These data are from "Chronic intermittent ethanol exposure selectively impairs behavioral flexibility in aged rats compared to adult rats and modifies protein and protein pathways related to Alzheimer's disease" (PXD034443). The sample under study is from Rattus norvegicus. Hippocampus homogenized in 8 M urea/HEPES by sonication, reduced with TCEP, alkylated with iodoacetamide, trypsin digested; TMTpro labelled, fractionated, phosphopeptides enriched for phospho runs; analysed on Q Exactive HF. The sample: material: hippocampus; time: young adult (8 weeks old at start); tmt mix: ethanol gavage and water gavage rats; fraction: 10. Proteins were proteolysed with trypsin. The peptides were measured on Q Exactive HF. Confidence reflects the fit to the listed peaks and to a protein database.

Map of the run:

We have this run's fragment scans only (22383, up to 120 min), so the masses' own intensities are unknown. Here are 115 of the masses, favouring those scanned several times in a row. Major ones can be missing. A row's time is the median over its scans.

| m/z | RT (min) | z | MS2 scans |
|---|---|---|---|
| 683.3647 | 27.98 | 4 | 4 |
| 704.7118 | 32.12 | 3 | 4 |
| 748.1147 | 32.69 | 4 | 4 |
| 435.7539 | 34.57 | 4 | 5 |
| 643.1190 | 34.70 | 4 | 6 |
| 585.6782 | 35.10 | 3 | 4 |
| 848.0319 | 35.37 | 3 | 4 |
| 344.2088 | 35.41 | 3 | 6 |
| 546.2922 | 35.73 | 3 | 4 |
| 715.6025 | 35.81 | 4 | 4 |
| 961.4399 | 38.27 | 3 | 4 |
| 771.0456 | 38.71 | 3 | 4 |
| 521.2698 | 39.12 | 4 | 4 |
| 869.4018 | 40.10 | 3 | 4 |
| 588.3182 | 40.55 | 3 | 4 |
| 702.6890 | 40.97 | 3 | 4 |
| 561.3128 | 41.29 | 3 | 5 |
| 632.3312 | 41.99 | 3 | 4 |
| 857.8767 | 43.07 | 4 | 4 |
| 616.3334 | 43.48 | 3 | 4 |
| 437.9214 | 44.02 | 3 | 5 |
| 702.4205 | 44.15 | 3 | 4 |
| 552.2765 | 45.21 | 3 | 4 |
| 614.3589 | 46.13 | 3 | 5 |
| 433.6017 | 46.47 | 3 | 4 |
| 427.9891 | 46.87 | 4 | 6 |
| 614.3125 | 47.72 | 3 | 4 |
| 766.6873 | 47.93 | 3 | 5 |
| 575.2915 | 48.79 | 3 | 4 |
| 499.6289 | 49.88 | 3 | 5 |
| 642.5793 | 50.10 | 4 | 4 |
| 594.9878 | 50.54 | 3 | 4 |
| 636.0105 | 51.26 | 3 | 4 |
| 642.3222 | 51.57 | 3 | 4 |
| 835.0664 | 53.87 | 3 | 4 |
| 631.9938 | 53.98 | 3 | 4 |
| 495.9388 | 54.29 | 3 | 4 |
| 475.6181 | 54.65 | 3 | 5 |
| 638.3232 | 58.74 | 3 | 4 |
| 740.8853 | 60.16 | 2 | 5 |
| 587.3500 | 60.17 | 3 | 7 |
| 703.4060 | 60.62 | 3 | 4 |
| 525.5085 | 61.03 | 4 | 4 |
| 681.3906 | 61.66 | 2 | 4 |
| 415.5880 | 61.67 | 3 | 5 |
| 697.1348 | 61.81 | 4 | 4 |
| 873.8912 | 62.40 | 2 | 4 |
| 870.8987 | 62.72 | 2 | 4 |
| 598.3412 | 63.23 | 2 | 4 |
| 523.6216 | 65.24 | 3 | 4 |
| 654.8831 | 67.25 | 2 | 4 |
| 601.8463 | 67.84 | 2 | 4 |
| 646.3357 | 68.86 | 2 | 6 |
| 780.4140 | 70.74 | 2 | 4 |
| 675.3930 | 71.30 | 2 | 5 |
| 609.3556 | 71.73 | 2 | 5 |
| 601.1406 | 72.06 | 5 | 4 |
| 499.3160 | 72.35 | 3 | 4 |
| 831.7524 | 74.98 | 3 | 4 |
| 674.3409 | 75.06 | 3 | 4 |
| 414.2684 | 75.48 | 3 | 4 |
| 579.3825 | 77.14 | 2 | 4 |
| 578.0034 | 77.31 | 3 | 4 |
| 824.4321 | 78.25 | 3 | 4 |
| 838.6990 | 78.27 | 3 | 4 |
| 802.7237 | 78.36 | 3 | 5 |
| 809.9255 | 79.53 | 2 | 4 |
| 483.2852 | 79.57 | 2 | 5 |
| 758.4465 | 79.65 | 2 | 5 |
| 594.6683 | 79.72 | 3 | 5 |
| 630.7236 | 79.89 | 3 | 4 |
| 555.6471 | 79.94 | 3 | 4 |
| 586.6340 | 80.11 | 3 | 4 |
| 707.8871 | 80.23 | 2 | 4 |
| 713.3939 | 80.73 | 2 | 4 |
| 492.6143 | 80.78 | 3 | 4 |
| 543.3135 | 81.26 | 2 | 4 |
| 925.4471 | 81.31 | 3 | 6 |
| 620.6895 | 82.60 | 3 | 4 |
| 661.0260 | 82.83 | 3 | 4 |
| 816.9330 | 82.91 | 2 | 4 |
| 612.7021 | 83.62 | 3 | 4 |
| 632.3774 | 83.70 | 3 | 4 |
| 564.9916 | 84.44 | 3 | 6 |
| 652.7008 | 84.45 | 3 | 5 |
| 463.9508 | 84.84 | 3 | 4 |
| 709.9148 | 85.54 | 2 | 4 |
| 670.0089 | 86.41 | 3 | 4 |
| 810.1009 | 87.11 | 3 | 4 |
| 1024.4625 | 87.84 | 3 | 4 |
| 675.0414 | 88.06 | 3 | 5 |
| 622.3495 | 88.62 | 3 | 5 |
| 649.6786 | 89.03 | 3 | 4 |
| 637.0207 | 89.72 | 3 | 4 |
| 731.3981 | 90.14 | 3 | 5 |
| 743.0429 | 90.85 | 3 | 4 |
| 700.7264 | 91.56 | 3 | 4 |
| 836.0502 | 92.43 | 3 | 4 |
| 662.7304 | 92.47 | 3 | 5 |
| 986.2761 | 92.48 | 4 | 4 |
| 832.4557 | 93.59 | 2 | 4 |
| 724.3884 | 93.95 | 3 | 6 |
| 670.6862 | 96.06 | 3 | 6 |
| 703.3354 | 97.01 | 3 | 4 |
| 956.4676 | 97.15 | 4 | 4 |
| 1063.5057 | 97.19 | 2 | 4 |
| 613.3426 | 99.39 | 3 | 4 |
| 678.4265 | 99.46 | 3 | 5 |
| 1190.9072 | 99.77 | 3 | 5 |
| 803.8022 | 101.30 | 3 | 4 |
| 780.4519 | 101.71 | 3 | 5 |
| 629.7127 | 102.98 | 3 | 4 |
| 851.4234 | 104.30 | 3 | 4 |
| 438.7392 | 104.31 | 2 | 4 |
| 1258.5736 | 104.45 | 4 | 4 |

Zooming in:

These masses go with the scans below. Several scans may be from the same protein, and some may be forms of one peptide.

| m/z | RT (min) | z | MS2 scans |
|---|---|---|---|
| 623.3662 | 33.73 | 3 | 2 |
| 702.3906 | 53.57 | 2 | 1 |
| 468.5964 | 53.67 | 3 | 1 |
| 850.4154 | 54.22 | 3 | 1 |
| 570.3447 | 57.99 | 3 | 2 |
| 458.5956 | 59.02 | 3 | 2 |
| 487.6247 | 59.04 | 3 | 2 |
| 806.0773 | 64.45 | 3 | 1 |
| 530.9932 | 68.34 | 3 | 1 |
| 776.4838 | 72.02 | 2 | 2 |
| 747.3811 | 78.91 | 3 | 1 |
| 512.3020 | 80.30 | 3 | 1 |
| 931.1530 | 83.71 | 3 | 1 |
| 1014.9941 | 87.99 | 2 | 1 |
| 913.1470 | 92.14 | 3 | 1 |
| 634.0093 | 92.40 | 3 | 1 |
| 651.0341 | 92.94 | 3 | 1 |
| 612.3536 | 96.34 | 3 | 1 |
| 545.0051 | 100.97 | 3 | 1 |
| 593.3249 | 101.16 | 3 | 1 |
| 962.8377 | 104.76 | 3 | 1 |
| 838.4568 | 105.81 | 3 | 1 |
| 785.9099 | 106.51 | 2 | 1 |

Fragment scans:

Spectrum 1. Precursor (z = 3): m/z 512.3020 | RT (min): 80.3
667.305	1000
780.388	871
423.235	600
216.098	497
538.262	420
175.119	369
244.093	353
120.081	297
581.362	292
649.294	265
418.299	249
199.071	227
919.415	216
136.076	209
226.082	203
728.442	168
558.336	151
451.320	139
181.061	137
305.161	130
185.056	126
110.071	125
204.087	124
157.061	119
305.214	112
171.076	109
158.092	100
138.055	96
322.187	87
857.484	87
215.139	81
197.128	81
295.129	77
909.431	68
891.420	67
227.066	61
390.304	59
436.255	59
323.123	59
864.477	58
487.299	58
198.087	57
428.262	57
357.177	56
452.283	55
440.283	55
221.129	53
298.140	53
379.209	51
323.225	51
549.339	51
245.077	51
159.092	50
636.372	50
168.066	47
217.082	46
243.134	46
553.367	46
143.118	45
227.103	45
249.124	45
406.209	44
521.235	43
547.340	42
Ion assignments:
immonium Y	136.076
y1-NH3	158.092
y1	175.119
intact tag	305.214
a1	390.304
b1	418.299
y4	487.299
a2	553.367
y5	558.336
b2	581.362
y7	728.442
y8	857.484
b5	864.477
Possible sequences:
1. [+304.2071]-LYPEGLAQLAR: 99%
Source protein: ATPase H+ transporting V0 subunit D1 (Atp6v0d1, F7FFW7)

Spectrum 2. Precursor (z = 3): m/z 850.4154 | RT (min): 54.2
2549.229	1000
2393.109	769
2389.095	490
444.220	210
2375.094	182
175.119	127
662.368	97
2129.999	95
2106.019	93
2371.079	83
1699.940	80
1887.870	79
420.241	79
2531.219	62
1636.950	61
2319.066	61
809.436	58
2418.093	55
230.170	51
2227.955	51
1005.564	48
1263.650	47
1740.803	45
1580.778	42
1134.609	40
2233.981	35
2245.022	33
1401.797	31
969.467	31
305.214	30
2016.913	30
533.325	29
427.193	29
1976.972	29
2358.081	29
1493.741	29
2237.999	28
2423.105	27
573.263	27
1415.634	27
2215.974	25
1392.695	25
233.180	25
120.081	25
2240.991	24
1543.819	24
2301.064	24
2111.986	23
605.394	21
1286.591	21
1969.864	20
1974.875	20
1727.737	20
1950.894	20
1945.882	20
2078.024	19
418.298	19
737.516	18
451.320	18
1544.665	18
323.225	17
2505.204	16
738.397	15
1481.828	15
Ion assignments:
immonium F	120.081
y1	175.119
intact tag	305.214
b1	420.241
y4-NH3	427.193
y4	444.220
b2	533.325
y5	573.263
b3	662.368
b4	809.436
b5	969.467
y6	1005.564
y7	1134.609
y8	1263.650
b8	1286.591
y9	1392.695
b9	1415.634
y10	1493.741
b10	1544.665
y11	1580.778
y12	1740.803
y13	1887.870
b11	1976.972
y14	2016.913
a12	2078.024
b12	2106.019
y15-H2O	2111.986
y15	2129.999
b15-NH3	2358.081
prec	2549.229
Possible sequences:
1. [+304.2071]-DLEFC[+57.0215]STEEEK[+304.2071]EPGDR: 99%
Source protein: La-related protein 7 (Larp7, Q5XI01)

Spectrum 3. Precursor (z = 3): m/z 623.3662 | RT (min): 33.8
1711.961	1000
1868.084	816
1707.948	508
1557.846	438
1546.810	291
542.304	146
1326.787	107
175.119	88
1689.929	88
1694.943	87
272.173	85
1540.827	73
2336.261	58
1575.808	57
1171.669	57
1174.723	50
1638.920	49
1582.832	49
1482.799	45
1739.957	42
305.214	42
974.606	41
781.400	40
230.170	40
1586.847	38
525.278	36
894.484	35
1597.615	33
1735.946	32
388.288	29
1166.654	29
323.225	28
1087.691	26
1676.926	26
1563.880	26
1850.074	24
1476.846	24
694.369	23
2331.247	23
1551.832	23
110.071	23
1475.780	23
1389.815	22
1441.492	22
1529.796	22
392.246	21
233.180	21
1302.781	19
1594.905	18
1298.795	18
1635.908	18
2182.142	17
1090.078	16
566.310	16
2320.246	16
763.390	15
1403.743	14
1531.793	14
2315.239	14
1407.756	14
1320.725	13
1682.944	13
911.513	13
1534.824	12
Ion assignments:
y1	175.119
intact tag	305.214
b1	392.246
y5-NH3	525.278
y5	542.304
b3	566.310
b4	694.369
b5-H2O	763.390
b5	781.400
b6	894.484
y6	974.606
y7	1087.691
y8	1174.723
a7	1298.795
y9	1302.781
b7	1326.787
y10	1389.815
y11	1476.846
b10	1594.905
prec	1868.084
Possible sequences:
1. [+304.2071]-SSSQSIK[+304.2071]PGNVR: 90%
Source protein: Rho guanine nucleotide exchange factor 11 (Arhgef11, Q9ES67)

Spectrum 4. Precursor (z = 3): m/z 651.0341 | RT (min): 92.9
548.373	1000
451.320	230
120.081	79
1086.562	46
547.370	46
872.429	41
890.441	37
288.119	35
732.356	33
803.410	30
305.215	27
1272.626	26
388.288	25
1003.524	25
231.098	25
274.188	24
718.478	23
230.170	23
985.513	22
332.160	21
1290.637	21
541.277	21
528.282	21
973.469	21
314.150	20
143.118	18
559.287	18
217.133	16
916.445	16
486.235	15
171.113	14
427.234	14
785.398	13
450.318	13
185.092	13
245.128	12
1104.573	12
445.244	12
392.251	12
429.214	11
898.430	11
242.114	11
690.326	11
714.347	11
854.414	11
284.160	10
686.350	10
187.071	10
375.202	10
Ion assignments:
immonium F	120.081
a2	143.118
b2	171.113
internal PS	185.092
internal EG	187.071
internal PF-CO	217.133
internal TE	231.098
internal GPS	242.114
internal PF	245.128
internal TEG	288.119
intact tag	305.215
internal SPF-H2O	314.150
internal SPF	332.160
b4	375.202
internal PSPF	429.214
internal PFSL	445.244
y1	451.320
b6-H2O	541.277
y2	548.373
b6	559.287
y4	718.478
b8-H2O	785.398
b8	803.410
b9-H2O	872.429
b9	890.441
b10-H2O	985.513
b10	1003.524
b11-H2O	1086.562
b11	1104.573
b13-H2O	1272.626
b13	1290.637
Possible sequences:
1. IGFGPSPFSLTEGLPK[+304.2071]: 99%
Source protein: Neurofilament heavy polypeptide (Nefh, P16884)

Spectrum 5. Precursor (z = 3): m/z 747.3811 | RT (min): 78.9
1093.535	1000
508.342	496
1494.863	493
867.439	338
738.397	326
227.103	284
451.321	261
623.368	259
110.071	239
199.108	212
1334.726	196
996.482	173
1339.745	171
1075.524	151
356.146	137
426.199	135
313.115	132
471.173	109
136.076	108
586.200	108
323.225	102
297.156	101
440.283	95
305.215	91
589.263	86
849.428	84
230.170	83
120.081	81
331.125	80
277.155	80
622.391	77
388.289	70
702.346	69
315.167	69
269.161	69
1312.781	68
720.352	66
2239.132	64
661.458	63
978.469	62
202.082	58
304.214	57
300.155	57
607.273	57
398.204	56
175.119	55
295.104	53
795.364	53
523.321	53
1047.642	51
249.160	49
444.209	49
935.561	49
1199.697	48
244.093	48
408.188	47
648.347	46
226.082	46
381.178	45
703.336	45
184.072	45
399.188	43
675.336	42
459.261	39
Ion assignments:
immonium Y	136.076
internal NS-H2O	184.072
internal PE-CO	199.108
internal NS	202.082
b2-H2O	226.082
internal PE	227.103
b2	244.093
internal IY-CO	249.160
internal IY	277.155
internal NSI-H2O	297.156
intact tag	305.215
b3-H2O	313.115
internal NSI	315.167
b3	331.125
internal PEE	356.146
b4-H2O	426.199
b4	444.209
y1	451.321
internal PEED	471.173
y2	508.342
internal PEEDD	586.200
b5-H2O	589.263
b5	607.273
y3	623.368
b6-H2O	702.346
b6-NH3	703.336
b6	720.352
y4	738.397
y5-H2O	849.428
y5	867.439
y6-H2O	978.469
y6	996.482
y7-H2O	1075.524
y7	1093.535
Possible sequences:
1. ENSIYLIGGSIPEEDDGK[+304.2071]: 99%
Source protein: Omega-amidase NIT2 (Nit2, Q497B0)

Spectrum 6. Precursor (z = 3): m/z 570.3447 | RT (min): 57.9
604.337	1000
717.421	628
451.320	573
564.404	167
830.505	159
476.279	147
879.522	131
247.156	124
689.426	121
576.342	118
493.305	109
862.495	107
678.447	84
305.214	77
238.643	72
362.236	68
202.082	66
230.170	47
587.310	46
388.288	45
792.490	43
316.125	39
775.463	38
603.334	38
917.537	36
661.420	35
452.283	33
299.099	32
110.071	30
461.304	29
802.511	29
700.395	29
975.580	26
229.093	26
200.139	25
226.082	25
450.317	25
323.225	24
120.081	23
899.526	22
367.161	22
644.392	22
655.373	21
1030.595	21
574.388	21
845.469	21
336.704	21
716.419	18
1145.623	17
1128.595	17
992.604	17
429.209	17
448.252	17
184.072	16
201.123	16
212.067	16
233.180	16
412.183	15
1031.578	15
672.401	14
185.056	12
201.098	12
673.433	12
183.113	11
Ion assignments:
internal IS-H2O	183.113
internal SN-H2O	184.072
internal NN-CO	201.098
internal IS	201.123
internal SN	202.082
internal NN	229.093
intact tag	305.214
internal SNN	316.125
b1	362.236
internal ISNN	429.209
y1	451.320
b2	476.279
y2	564.404
a3	576.342
b3-NH3	587.310
b3	604.337
y3-NH3	661.420
y3	678.447
a4	689.426
b4-NH3	700.395
b4	717.421
y4-NH3	775.463
y4	792.490
a5	802.511
b5	830.505
y5-NH3	862.495
y5	879.522
b6-H2O	899.526
b6	917.537
y6-NH3	975.580
y6	992.604
b7	1031.578
b8-NH3	1128.595
b8	1145.623
Possible sequences:
1. [+304.2071]-GNQLISNNIK[+304.2071]: 99%
Source protein: Chloride channel protein (Clcn6, A6IU39)

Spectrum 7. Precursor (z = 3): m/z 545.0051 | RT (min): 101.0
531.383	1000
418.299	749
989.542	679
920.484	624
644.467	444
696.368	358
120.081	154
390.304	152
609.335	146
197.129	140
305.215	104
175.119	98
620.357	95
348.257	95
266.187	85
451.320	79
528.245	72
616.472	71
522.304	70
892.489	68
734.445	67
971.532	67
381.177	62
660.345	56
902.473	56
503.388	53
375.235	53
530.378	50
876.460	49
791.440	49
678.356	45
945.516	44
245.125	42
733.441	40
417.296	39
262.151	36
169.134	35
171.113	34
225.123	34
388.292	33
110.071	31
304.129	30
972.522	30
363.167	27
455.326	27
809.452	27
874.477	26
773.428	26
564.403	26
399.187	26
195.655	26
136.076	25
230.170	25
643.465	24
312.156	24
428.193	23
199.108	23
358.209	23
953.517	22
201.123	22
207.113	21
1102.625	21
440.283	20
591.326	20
Ion assignments: -
Possible sequences: unknown

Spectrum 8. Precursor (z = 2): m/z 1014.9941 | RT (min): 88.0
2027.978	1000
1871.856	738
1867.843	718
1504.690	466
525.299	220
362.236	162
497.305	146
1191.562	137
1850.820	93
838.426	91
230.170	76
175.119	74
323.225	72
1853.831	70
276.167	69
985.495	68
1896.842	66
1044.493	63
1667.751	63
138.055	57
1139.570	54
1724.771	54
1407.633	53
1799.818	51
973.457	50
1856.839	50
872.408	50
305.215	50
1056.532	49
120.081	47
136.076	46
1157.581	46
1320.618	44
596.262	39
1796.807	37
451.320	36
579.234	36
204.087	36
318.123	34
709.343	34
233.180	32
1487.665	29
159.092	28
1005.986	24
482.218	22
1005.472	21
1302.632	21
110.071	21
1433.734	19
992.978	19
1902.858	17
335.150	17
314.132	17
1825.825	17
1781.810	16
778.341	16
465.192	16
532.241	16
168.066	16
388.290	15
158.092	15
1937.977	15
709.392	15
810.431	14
Ion assignments:
immonium F	120.081
immonium Y	136.076
y1-NH3	158.092
y1	175.119
intact tag	305.215
internal PSE	314.132
y2-NH3	318.123
y2	335.150
b1	362.236
y3-NH3	465.192
y3	482.218
a2	497.305
b2	525.299
internal PSEFA	532.241
y4-NH3	579.234
y4	596.262
y5	709.343
a5	810.431
b5	838.426
y6	872.408
y7	973.457
b6	985.495
prec-H2O++	1005.986
y8	1044.493
b7	1056.532
b8-H2O	1139.570
b8	1157.581
y9	1191.562
b9-H2O	1302.632
y11	1407.633
b10	1433.734
y12-NH3	1487.665
y12	1504.690
y13	1667.751
Possible sequences:
1. [+304.2071]-GYPSEFATYLNFC[+57.0215]R: 99%
Source protein: Casein kinase I isoform delta (Csnk1d, Q06486)

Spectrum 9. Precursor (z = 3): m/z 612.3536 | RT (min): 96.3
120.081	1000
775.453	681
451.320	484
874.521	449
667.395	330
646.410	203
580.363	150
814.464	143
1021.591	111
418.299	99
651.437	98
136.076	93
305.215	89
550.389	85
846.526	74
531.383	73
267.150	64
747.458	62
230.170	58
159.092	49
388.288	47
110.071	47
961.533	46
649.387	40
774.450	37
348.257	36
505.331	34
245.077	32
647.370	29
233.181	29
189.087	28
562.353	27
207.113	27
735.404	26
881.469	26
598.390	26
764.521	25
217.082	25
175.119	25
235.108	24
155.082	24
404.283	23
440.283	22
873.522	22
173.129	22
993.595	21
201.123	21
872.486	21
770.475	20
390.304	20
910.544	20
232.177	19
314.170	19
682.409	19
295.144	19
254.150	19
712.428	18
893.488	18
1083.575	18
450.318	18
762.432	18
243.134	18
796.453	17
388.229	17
Ion assignments:
immonium F	120.081
internal SE-CO	189.087
internal FS-CO	207.113
internal SE	217.082
internal FS	235.108
internal DE	245.077
internal FF-CO	267.150
internal FF	295.144
intact tag	305.215
a1	390.304
b1	418.299
y1	451.320
b2	531.383
y2-H2O	562.353
y2	580.363
b3	646.410
y3-H2O	649.387
y3	667.395
a4	747.458
b4	775.453
y4-H2O	796.453
y4	814.464
a5	846.526
b5	874.521
y5	961.533
a6	993.595
b6	1021.591
Possible sequences:
1. [+304.2071]-LLDEVFFSEK[+304.2071]: 99%
Source protein: Proteasome subunit alpha type-4 (Psma4, P21670)

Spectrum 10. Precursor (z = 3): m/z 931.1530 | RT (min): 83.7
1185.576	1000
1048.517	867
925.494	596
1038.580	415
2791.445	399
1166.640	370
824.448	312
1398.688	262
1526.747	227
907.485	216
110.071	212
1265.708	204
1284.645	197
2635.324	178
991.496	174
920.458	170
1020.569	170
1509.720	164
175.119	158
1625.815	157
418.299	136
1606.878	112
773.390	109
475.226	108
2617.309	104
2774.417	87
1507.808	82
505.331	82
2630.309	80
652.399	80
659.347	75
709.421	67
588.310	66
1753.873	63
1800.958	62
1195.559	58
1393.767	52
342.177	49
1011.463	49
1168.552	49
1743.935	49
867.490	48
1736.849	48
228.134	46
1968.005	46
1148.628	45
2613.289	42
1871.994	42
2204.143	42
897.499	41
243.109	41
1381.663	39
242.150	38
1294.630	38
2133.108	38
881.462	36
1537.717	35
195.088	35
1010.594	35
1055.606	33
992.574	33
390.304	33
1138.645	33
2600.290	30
Ion assignments:
immonium H	110.071
y1	175.119
internal HG	195.088
internal QV	228.134
internal LQ	242.150
internal QN	243.109
internal VQN	342.177
a1	390.304
b1	418.299
y5	475.226
b2	505.331
y6	588.310
b3	652.399
y7	659.347
b4	709.421
y8	773.390
b5	824.448
a6	897.499
b6-H2O	907.485
y9	920.458
b6	925.494
y10	991.496
b7-H2O	1020.569
b7	1038.580
y11	1048.517
a8	1138.645
b8-H2O	1148.628
b8	1166.640
y12-NH3	1168.552
y12	1185.576
b9	1265.708
y13	1284.645
y14-NH3	1381.663
b10	1393.767
y14	1398.688
b11	1507.808
y15-NH3	1509.720
y15	1526.747
b12	1606.878
y16	1625.815
y17-NH3	1736.849
b13	1743.935
y17	1753.873
b14	1800.958
b15	1871.994
y19	1968.005
b17	2133.108
b18	2204.143
b23-NH3	2600.290
prec	2791.445
Possible sequences:
1. [+304.2071]-LSFGDTLQVQNVHGAFNALGGADR: 99%
Source protein: Endoplasmic reticulum-Golgi intermediate compartment protein (Ergic1, A0ABK0LBR7)

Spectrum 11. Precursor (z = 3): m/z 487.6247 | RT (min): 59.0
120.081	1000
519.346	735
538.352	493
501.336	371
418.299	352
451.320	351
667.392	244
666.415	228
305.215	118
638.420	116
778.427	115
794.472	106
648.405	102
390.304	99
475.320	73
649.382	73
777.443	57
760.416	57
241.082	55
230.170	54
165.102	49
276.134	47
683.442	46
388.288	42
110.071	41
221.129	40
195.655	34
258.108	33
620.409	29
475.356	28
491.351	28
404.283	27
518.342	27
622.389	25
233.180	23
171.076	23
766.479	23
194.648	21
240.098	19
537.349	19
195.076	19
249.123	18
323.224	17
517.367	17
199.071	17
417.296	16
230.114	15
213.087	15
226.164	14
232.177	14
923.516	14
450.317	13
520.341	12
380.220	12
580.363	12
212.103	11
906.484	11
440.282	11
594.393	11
Ion assignments:
immonium F	120.081
internal TF-CO	221.129
y1++	226.164
internal QE-CO	230.114
internal QE-H2O	240.098
internal TF	249.123
internal QE	258.108
internal FQ	276.134
intact tag	305.215
a1	390.304
b1	418.299
y1	451.320
a2	491.351
b2-H2O	501.336
b2	519.346
y2-H2O	520.341
y2	538.352
a3	638.420
b3-H2O	648.405
y3-H2O	649.382
b3	666.415
y3	667.392
a4	766.479
b4-NH3	777.443
y4-NH3	778.427
b4	794.472
b5-NH3	906.484
b5	923.516
Possible sequences:
1. [+304.2071]-ITFQESK[+304.2071]: 98%
Source protein: Omega-amidase NIT2 (Nit2, Q497B0)

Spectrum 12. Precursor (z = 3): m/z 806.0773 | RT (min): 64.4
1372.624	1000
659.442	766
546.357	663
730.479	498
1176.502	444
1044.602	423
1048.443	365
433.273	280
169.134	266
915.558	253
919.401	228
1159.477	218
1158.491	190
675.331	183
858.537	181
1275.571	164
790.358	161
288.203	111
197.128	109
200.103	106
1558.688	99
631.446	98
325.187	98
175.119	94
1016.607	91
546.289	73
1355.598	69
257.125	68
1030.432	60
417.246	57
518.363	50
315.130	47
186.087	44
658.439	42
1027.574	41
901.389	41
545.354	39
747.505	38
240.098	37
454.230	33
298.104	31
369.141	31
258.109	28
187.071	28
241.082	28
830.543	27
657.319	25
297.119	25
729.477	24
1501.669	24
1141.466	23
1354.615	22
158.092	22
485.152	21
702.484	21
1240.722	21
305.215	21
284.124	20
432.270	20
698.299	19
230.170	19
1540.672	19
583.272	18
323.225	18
Ion assignments:
y1-NH3	158.092
internal PV-CO	169.134
y1	175.119
internal QG	186.087
internal GE	187.071
internal PV	197.128
internal AQ	200.103
internal QE-H2O	240.098
internal AQG	257.125
internal QE	258.109
internal GEP	284.124
y2	288.203
internal QGE-H2O	297.119
intact tag	305.215
internal QGE	315.130
internal PVQ	325.187
y3	417.246
b1	433.273
internal EPVQ	454.230
a2	518.363
y4	546.289
b2	546.357
internal PVQEE	583.272
a3	631.446
y5-H2O	657.319
b3	659.442
y5	675.331
internal PVQEED	698.299
a4	702.484
b4	730.479
y6	790.358
a5	830.543
b5	858.537
y7-H2O	901.389
b6	915.558
y7	919.401
a7	1016.607
b7-NH3	1027.574
y8-H2O	1030.432
b7	1044.602
y8	1048.443
y9-H2O	1158.491
y9-NH3	1159.477
y9	1176.502
b9	1240.722
y10	1275.571
y11-H2O	1354.615
y11-NH3	1355.598
y11	1372.624
y12	1501.669
y13-H2O	1540.672
y13	1558.688
Possible sequences:
1. [+304.2071]-QLIAQGEPVQEEDEEELR: 99%
Source protein: Rho guanine nucleotide exchange factor 11 (Arhgef11, Q9ES67)

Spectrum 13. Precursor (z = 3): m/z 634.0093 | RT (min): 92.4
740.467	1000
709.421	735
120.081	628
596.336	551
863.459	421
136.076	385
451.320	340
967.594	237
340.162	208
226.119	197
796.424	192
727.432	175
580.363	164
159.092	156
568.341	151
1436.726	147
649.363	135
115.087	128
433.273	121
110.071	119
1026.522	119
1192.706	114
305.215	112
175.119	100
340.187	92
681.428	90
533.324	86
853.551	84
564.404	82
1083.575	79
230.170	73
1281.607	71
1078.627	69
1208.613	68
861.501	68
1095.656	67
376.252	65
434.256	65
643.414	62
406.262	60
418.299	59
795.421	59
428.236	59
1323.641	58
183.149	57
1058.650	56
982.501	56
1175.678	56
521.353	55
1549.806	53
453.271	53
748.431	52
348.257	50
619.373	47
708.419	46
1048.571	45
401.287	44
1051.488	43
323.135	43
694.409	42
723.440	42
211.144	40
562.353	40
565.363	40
Ion assignments:
immonium F	120.081
immonium Y	136.076
immonium W	159.092
intact tag	305.215
b1	406.262
y1	451.320
y2-H2O	562.353
y2	580.363
b3	649.363
y3-H2O	709.421
y3	727.432
b4	748.431
b5	863.459
b6	1026.522
Possible sequences:
1. [+304.2071]-TWGVDYFFEK[+304.2071]: 99%
Source protein: Thiopurine S-methyltransferase (Tpmt, Q9Z0T0)

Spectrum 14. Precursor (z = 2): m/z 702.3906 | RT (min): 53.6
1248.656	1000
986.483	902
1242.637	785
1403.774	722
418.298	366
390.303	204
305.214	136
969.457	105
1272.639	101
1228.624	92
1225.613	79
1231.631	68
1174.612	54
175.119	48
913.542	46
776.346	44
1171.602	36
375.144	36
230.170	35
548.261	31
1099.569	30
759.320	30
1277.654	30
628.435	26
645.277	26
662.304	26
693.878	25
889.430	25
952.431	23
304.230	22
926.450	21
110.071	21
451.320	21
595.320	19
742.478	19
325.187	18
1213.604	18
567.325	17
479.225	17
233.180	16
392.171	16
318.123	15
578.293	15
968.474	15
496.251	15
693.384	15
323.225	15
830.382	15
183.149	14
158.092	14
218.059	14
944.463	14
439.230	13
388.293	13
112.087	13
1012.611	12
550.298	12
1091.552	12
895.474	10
Ion assignments:
immonium R-NH3	112.087
y1-NH3	158.092
y1	175.119
intact tag	305.214
y2-NH3	318.123
internal PLN	325.187
y3-NH3	375.144
a1	390.303
y3	392.171
b1	418.298
internal PLNN	439.230
internal PLNNG	496.251
y5	548.261
internal PLNNGV	595.320
b3	628.435
y6-NH3	645.277
y6	662.304
prec-H2O++	693.384
prec-NH3++	693.878
b4	742.478
y7-NH3	759.320
y7	776.346
y8	889.430
b6	913.542
y9-NH3	969.457
y9	986.483
b7	1012.611
prec	1403.774
Possible sequences:
1. [+304.2071]-IPLNNGVGC[+57.0215]R: 99%
Source protein: Endoplasmic reticulum-Golgi intermediate compartment protein (Ergic1, A0ABK0LBR7)

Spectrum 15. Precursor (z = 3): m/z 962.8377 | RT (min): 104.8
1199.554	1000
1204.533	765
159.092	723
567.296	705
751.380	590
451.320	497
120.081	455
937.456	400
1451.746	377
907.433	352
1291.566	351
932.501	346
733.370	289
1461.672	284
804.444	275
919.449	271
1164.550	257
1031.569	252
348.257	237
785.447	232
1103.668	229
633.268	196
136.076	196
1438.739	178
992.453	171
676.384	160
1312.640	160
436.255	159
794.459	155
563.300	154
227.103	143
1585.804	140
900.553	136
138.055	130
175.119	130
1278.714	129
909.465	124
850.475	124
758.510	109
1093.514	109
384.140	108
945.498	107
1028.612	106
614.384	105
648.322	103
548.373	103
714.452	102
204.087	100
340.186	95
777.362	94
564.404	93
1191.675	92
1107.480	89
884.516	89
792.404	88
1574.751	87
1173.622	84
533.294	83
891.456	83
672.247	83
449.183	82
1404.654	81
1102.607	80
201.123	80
Ion assignments:
immonium F	120.081
immonium Y	136.076
y1	175.119
b2	563.300
b3	676.384
y6	714.452
b4	804.444
y8	900.553
b5	932.501
y9	1028.612
b6	1031.569
b7	1102.607
y10	1191.675
y11	1278.714
y12	1438.739
y13	1585.804
Possible sequences:
1. [+304.2071]-EELQQVAAQFC[+57.0215]SYQSVALELIR: 99%
Source protein: Rho guanine nucleotide exchange factor 11 (Arhgef11, Q9ES67)

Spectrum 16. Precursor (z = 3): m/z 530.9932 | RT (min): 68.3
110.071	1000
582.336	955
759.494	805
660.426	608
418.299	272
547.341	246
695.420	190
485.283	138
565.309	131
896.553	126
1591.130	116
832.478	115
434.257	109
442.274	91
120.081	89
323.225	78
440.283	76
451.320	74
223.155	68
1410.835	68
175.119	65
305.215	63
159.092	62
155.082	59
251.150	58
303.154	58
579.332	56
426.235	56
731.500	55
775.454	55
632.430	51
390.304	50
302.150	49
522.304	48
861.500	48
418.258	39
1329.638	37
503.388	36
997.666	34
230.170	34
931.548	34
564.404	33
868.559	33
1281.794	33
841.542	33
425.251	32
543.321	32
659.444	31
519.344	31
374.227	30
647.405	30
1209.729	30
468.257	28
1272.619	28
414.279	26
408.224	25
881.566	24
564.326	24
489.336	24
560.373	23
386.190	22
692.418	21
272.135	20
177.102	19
Ion assignments:
immonium H	110.071
y1	175.119
internal HL-CO	223.155
internal HL	251.150
y2-NH3	272.135
intact tag	305.215
internal PPVN	408.224
b1	434.257
y4-NH3	468.257
y4	485.283
a2	519.344
b2	547.341
y5-NH3	565.309
y5	582.336
a3	632.430
b3	660.426
y6	695.420
a4	731.500
b4	759.494
y7	832.478
a5	868.559
b5	896.553
y8	931.548
Possible sequences:
1. [+304.2071]-ELLVHLPPVNR: 99%
Source protein: Arf-GAP with Rho-GAP domain, ANK repeat and PH domain-containing protein 1 (Arap1, A0A8I6AQA1)

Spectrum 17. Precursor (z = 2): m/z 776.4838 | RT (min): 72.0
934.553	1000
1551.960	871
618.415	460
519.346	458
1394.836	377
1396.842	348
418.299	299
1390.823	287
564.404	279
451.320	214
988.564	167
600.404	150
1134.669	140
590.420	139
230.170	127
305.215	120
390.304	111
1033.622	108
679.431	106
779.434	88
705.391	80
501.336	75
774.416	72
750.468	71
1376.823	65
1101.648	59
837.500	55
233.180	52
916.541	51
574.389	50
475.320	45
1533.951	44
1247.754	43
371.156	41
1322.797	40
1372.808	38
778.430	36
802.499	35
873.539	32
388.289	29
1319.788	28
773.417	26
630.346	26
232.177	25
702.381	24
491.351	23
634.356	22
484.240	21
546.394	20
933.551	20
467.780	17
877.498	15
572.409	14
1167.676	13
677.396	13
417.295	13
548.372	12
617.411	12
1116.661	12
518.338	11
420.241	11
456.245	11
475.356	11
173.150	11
Ion assignments:
intact tag	305.215
internal PSAD	371.156
a1	390.304
b1	418.299
y1	451.320
y6++	467.780
internal PSADL	484.240
a2	491.351
b2-H2O	501.336
b2	519.346
y2-H2O	546.394
y2	564.404
a3	590.420
b3-H2O	600.404
b3	618.415
y3	679.431
y4	750.468
b5	802.499
y5	837.500
b6	873.539
y6-H2O	916.541
y6	934.553
b7	988.564
y7	1033.622
b8	1101.648
y8-H2O	1116.661
y8	1134.669
prec	1551.960
Possible sequences:
1. [+304.2071]-LTVPSADLK[+304.2071]: 99%
Source protein: Sodium- and chloride-dependent GABA transporter 3 (Slc6a11, P31647)

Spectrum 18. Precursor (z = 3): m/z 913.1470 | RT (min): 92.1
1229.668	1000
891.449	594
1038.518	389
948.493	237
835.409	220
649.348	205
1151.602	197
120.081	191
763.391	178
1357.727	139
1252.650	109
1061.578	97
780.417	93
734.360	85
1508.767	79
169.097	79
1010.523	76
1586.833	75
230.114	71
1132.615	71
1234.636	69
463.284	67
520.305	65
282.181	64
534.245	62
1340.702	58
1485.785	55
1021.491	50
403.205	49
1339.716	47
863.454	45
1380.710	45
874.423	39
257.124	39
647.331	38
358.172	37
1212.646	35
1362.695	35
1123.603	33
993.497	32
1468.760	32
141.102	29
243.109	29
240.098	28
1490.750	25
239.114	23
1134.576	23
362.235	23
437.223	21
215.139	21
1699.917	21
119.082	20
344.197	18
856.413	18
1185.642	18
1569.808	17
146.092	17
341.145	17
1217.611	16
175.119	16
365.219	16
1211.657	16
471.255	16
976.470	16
Ion assignments:
immonium F	120.081
internal PA-CO	141.102
internal PA	169.097
y1	175.119
internal LT	215.139
internal TQ	230.114
internal NQ	243.109
internal QQ	257.124
internal PAI	282.181
internal TQQ	358.172
b1	362.235
y4	403.205
b2	463.284
internal LTQQ	471.255
b3	520.305
y5	534.245
y6	647.331
b4	649.348
y7	734.360
b5	763.391
y8	835.409
a6	863.454
b6-NH3	874.423
b6	891.449
y9	948.493
a7	1010.523
b7-NH3	1021.491
b7	1038.518
y10	1061.578
a8	1123.603
y11	1132.615
b8-NH3	1134.576
b8	1151.602
y12-H2O	1211.657
y12-NH3	1212.646
y12	1229.668
b9-H2O	1234.636
b9	1252.650
y13-H2O	1339.716
y13-NH3	1340.702
y13	1357.727
b10-H2O	1362.695
b10	1380.710
y14-NH3	1468.760
y14	1485.785
b11-H2O	1490.750
b11	1508.767
y15-NH3	1569.808
y15	1586.833
y16	1699.917
Possible sequences:
1. [+304.2071]-GTGENQFLTQQPAIITSIMGNGR: 99%
Source protein: Teneurin-2 (Tenm2, Q9R1K2)

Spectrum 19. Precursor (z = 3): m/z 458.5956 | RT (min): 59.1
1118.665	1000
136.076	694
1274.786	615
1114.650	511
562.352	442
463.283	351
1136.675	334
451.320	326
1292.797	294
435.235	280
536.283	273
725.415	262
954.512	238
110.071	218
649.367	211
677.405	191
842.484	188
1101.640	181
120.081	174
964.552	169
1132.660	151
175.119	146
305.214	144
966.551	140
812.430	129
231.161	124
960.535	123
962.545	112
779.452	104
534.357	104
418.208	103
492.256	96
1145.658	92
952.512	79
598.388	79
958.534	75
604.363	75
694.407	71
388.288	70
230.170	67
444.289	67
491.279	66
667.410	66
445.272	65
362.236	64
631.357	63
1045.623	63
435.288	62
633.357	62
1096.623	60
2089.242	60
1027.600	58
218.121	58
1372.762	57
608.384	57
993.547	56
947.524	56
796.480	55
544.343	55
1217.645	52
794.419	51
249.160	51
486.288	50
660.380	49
Ion assignments:
immonium Y	136.076
y1	175.119
y3++	218.121
intact tag	305.214
b1	362.236
y3-NH3	418.208
y3	435.235
a2	435.288
b2-H2O	445.272
b2	463.283
a3	534.357
y4	536.283
b3-H2O	544.343
b3	562.352
y5-H2O	631.357
y5	649.367
b4	725.415
y6-H2O	794.419
y6	812.430
Possible sequences:
1. [+304.2071]-GTVYLTPYR: 99%
Source protein: WW domain-binding protein 2 (Wbp2, Q8R478)

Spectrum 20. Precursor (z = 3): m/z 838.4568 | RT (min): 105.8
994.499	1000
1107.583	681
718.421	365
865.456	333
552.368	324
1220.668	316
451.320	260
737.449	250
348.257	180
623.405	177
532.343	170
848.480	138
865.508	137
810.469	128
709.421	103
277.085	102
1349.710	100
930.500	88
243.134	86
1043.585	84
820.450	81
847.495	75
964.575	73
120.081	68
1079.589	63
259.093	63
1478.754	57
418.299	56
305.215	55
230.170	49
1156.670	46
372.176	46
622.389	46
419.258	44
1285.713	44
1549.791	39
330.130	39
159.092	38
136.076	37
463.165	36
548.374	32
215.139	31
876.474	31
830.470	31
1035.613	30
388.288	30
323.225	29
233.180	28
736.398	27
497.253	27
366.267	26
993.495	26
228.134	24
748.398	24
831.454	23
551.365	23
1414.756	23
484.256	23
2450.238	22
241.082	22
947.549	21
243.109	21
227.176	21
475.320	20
Ion assignments:
immonium W	159.092
internal EL-CO	215.139
internal LL	227.176
internal VQ	228.134
internal EE-H2O	241.082
internal QN	243.109
internal EL	243.134
internal EE	259.093
internal M[+15.9949]E	277.085
intact tag	305.215
internal EEA	330.130
internal LEE	372.176
b1	419.258
y1	451.320
internal WM[+15.9949]E	463.165
b2	532.343
y2	552.368
y3	623.405
b3	718.421
y4	737.449
y5-H2O	847.495
y5-NH3	848.480
b4	865.456
y5	865.508
b5-CH4SO	930.500
y6-NH3	947.549
y6	964.575
b5	994.499
y7	1035.613
b6-CH4SO	1043.585
a6	1079.589
b6	1107.583
b7-CH4SO	1156.670
b7	1220.668
b8-CH4SO	1285.713
b8	1349.710
b9-CH4SO	1414.756
b9	1478.754
b10	1549.791
Possible sequences:
1. [+304.2071]-NIWM[+15.9949]ELLEEAVQNATK[+304.2071]: 99%
Source protein: Rho guanine nucleotide exchange factor 11 (Arhgef11, Q9ES67)

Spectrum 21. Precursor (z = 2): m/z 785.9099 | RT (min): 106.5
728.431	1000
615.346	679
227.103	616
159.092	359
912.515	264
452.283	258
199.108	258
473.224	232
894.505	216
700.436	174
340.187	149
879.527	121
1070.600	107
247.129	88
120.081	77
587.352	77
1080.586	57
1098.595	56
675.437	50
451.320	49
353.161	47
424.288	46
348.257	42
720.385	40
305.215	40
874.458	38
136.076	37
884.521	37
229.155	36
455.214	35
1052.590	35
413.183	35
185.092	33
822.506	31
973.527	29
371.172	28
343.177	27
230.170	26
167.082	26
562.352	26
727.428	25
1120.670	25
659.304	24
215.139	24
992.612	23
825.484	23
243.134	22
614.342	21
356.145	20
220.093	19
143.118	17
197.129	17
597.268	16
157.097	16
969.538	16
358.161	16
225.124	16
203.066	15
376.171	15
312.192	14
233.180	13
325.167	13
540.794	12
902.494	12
Ion assignments:
immonium F	120.081
immonium Y	136.076
internal PS-CO	157.097
immonium W	159.092
internal PS-H2O	167.082
internal PS	185.092
internal PE-CO	199.108
internal EL-CO	215.139
internal EL-H2O	225.124
internal PE	227.103
internal EL	243.134
y2	247.129
intact tag	305.215
internal PEL	340.187
internal PSW-H2O	353.161
y3-H2O	358.161
internal PSW	371.172
y3	376.171
internal WPE	413.183
a1	424.288
b1	452.283
y4-H2O	455.214
y4	473.224
a2	587.352
internal PSWPE	597.268
b2	615.346
y5	659.304
a3	700.436
b3	728.431
b4	825.484
a5	884.521
b5-H2O	894.505
b5	912.515
a6	1070.600
b6-H2O	1080.586
b6	1098.595
Possible sequences:
1. [+304.2071]-FYIPSWPELD: 99%
Source protein: DnaJ homolog subfamily C member 16 (Dnajc16, Q5FVM7)

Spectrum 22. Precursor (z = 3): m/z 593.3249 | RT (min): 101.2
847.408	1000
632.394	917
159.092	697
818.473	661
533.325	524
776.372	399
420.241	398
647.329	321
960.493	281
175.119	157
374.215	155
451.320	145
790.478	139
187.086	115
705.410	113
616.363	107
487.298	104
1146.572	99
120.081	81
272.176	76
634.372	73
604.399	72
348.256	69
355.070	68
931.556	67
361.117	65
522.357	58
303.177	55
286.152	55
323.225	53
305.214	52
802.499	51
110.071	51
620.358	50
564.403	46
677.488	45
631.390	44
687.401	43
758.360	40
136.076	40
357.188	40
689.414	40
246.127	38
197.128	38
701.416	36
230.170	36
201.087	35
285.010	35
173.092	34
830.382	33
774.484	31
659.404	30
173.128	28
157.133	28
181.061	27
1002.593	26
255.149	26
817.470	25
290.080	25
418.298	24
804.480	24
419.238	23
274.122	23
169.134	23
Ion assignments:
immonium W	159.092
internal AE-CO	173.092
y1	175.119
internal AE	201.087
internal C[+57.0215]I-CO	246.127
internal C[+57.0215]I	274.122
y2-NH3	286.152
internal EC[+57.0215]	290.080
y2	303.177
intact tag	305.214
y3-NH3	357.188
internal AEC[+57.0215]	361.117
y3	374.215
b1	420.241
y4	487.298
b2	533.325
a3	604.399
b3	632.394
y5	647.329
y6-H2O	758.360
y6	776.372
a4	790.478
b4	818.473
y7-NH3	830.382
y7	847.408
b5	931.556
y8	960.493
b6	1002.593
y9	1146.572
Possible sequences:
1. [+304.2071]-N[+0.9840]IVWIAEC[+57.0215]IAQR: 99%
Source protein: ATPase H+ transporting V0 subunit D1 (Atp6v0d1, F7FFW7)

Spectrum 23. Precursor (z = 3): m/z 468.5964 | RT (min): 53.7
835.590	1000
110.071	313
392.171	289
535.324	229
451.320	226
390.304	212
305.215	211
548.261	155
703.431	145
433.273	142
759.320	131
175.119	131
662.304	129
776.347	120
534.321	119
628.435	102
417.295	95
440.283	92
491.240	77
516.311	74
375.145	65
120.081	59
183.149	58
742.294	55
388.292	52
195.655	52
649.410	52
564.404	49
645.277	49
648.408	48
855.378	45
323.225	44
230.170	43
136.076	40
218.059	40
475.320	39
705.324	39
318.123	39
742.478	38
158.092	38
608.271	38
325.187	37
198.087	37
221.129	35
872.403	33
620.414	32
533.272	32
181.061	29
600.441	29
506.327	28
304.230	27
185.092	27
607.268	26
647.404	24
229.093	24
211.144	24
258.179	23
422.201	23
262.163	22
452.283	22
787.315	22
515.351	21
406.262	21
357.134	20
Same neutral mass as scan 14, in a different charge state and at about the same time. Shared peaks include that scan's b3, b4, y1, y3, y5, y6 and y7.
Ion assignments:
y1-NH3	158.092
y1	175.119
intact tag	305.215
y2-NH3	318.123
internal PLN	325.187
y3-NH3	375.145
a1	390.304
y3	392.171
y4	491.240
b2	515.351
y5	548.261
a3	600.441
b3	628.435
y6-NH3	645.277
y6	662.304
b4	742.478
y7-NH3	759.320
y7	776.347
y8-NH3	872.403
Possible sequences:
1. [+304.2071]-IPLNNGVGC[+57.0215]R: 99%
Source protein: Endoplasmic reticulum-Golgi intermediate compartment protein (Ergic1, A0ABK0LBR7)

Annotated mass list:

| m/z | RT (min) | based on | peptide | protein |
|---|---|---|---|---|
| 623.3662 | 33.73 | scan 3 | [+304.2071]-SSSQSIK[+304.2071]PGNVR | Arhgef11 |
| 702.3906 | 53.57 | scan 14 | [+304.2071]-IPLNNGVGC[+57.0215]R | Ergic1 |
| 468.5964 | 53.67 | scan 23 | [+304.2071]-IPLNNGVGC[+57.0215]R | Ergic1 |
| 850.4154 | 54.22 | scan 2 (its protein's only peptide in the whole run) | [+304.2071]-DLEFC[+57.0215]STEEEK[+304.2071]EPGDR | Larp7 (rests on one peptide) |
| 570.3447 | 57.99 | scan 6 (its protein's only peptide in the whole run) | [+304.2071]-GNQLISNNIK[+304.2071] | Clcn6 (rests on one peptide) |
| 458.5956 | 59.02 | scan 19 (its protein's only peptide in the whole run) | [+304.2071]-GTVYLTPYR | Wbp2 (rests on one peptide) |
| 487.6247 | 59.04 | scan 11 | [+304.2071]-ITFQESK[+304.2071] | Nit2 |
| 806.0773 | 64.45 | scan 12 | [+304.2071]-QLIAQGEPVQEEDEEELR | Arhgef11 |
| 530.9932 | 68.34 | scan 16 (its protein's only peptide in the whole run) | [+304.2071]-ELLVHLPPVNR | Arap1 (rests on one peptide) |
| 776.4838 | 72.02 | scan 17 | [+304.2071]-LTVPSADLK[+304.2071] | Slc6a11 |
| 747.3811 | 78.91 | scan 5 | ENSIYLIGGSIPEEDDGK[+304.2071] | Nit2 |
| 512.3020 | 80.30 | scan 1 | [+304.2071]-LYPEGLAQLAR | Atp6v0d1 |
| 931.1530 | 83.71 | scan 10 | [+304.2071]-LSFGDTLQVQNVHGAFNALGGADR | Ergic1 |
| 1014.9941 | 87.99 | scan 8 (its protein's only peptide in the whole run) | [+304.2071]-GYPSEFATYLNFC[+57.0215]R | Csnk1d (rests on one peptide) |
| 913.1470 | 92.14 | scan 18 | [+304.2071]-GTGENQFLTQQPAIITSIMGNGR | Tenm2 |
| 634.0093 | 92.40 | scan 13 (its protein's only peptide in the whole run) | [+304.2071]-TWGVDYFFEK[+304.2071] | Tpmt (rests on one peptide) |
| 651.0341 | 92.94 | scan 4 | IGFGPSPFSLTEGLPK[+304.2071] | Nefh |
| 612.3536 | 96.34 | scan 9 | [+304.2071]-LLDEVFFSEK[+304.2071] | Psma4 |
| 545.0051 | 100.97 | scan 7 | unassigned | - |
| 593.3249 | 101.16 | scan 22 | [+304.2071]-N[+0.9840]IVWIAEC[+57.0215]IAQR | Atp6v0d1 |
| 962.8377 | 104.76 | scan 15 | [+304.2071]-EELQQVAAQFC[+57.0215]SYQSVALELIR | Arhgef11 |
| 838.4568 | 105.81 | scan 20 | [+304.2071]-NIWM[+15.9949]ELLEEAVQNATK[+304.2071] | Arhgef11 |
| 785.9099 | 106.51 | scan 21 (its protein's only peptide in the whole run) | [+304.2071]-FYIPSWPELD | Dnajc16 (rests on one peptide) |

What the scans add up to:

- Scans 1 and 22: 2 peptides of ATPase H+ transporting V0 subunit D1 (Atp6v0d1, F7FFW7). These scans cover residues 309-319 and 390-401 of its 413 residues.
- Scans 3, 12, 15 and 20: 4 peptides of Rho guanine nucleotide exchange factor 11 (Arhgef11, Q9ES67). These scans cover residues 563-574, 831-852, 1076-1091 and 1151-1168 of its 1527 residues.
- Scans 5 and 11: 2 peptides of Omega-amidase NIT2 (Nit2, Q497B0). These scans cover residues 75-92 and 124-130 of its 276 residues.
- Scans 10, 14 and 23: 2 peptides of Endoplasmic reticulum-Golgi intermediate compartment protein (Ergic1, A0ABK0LBR7). These scans cover residues 130-139 and 176-199 of its 313 residues.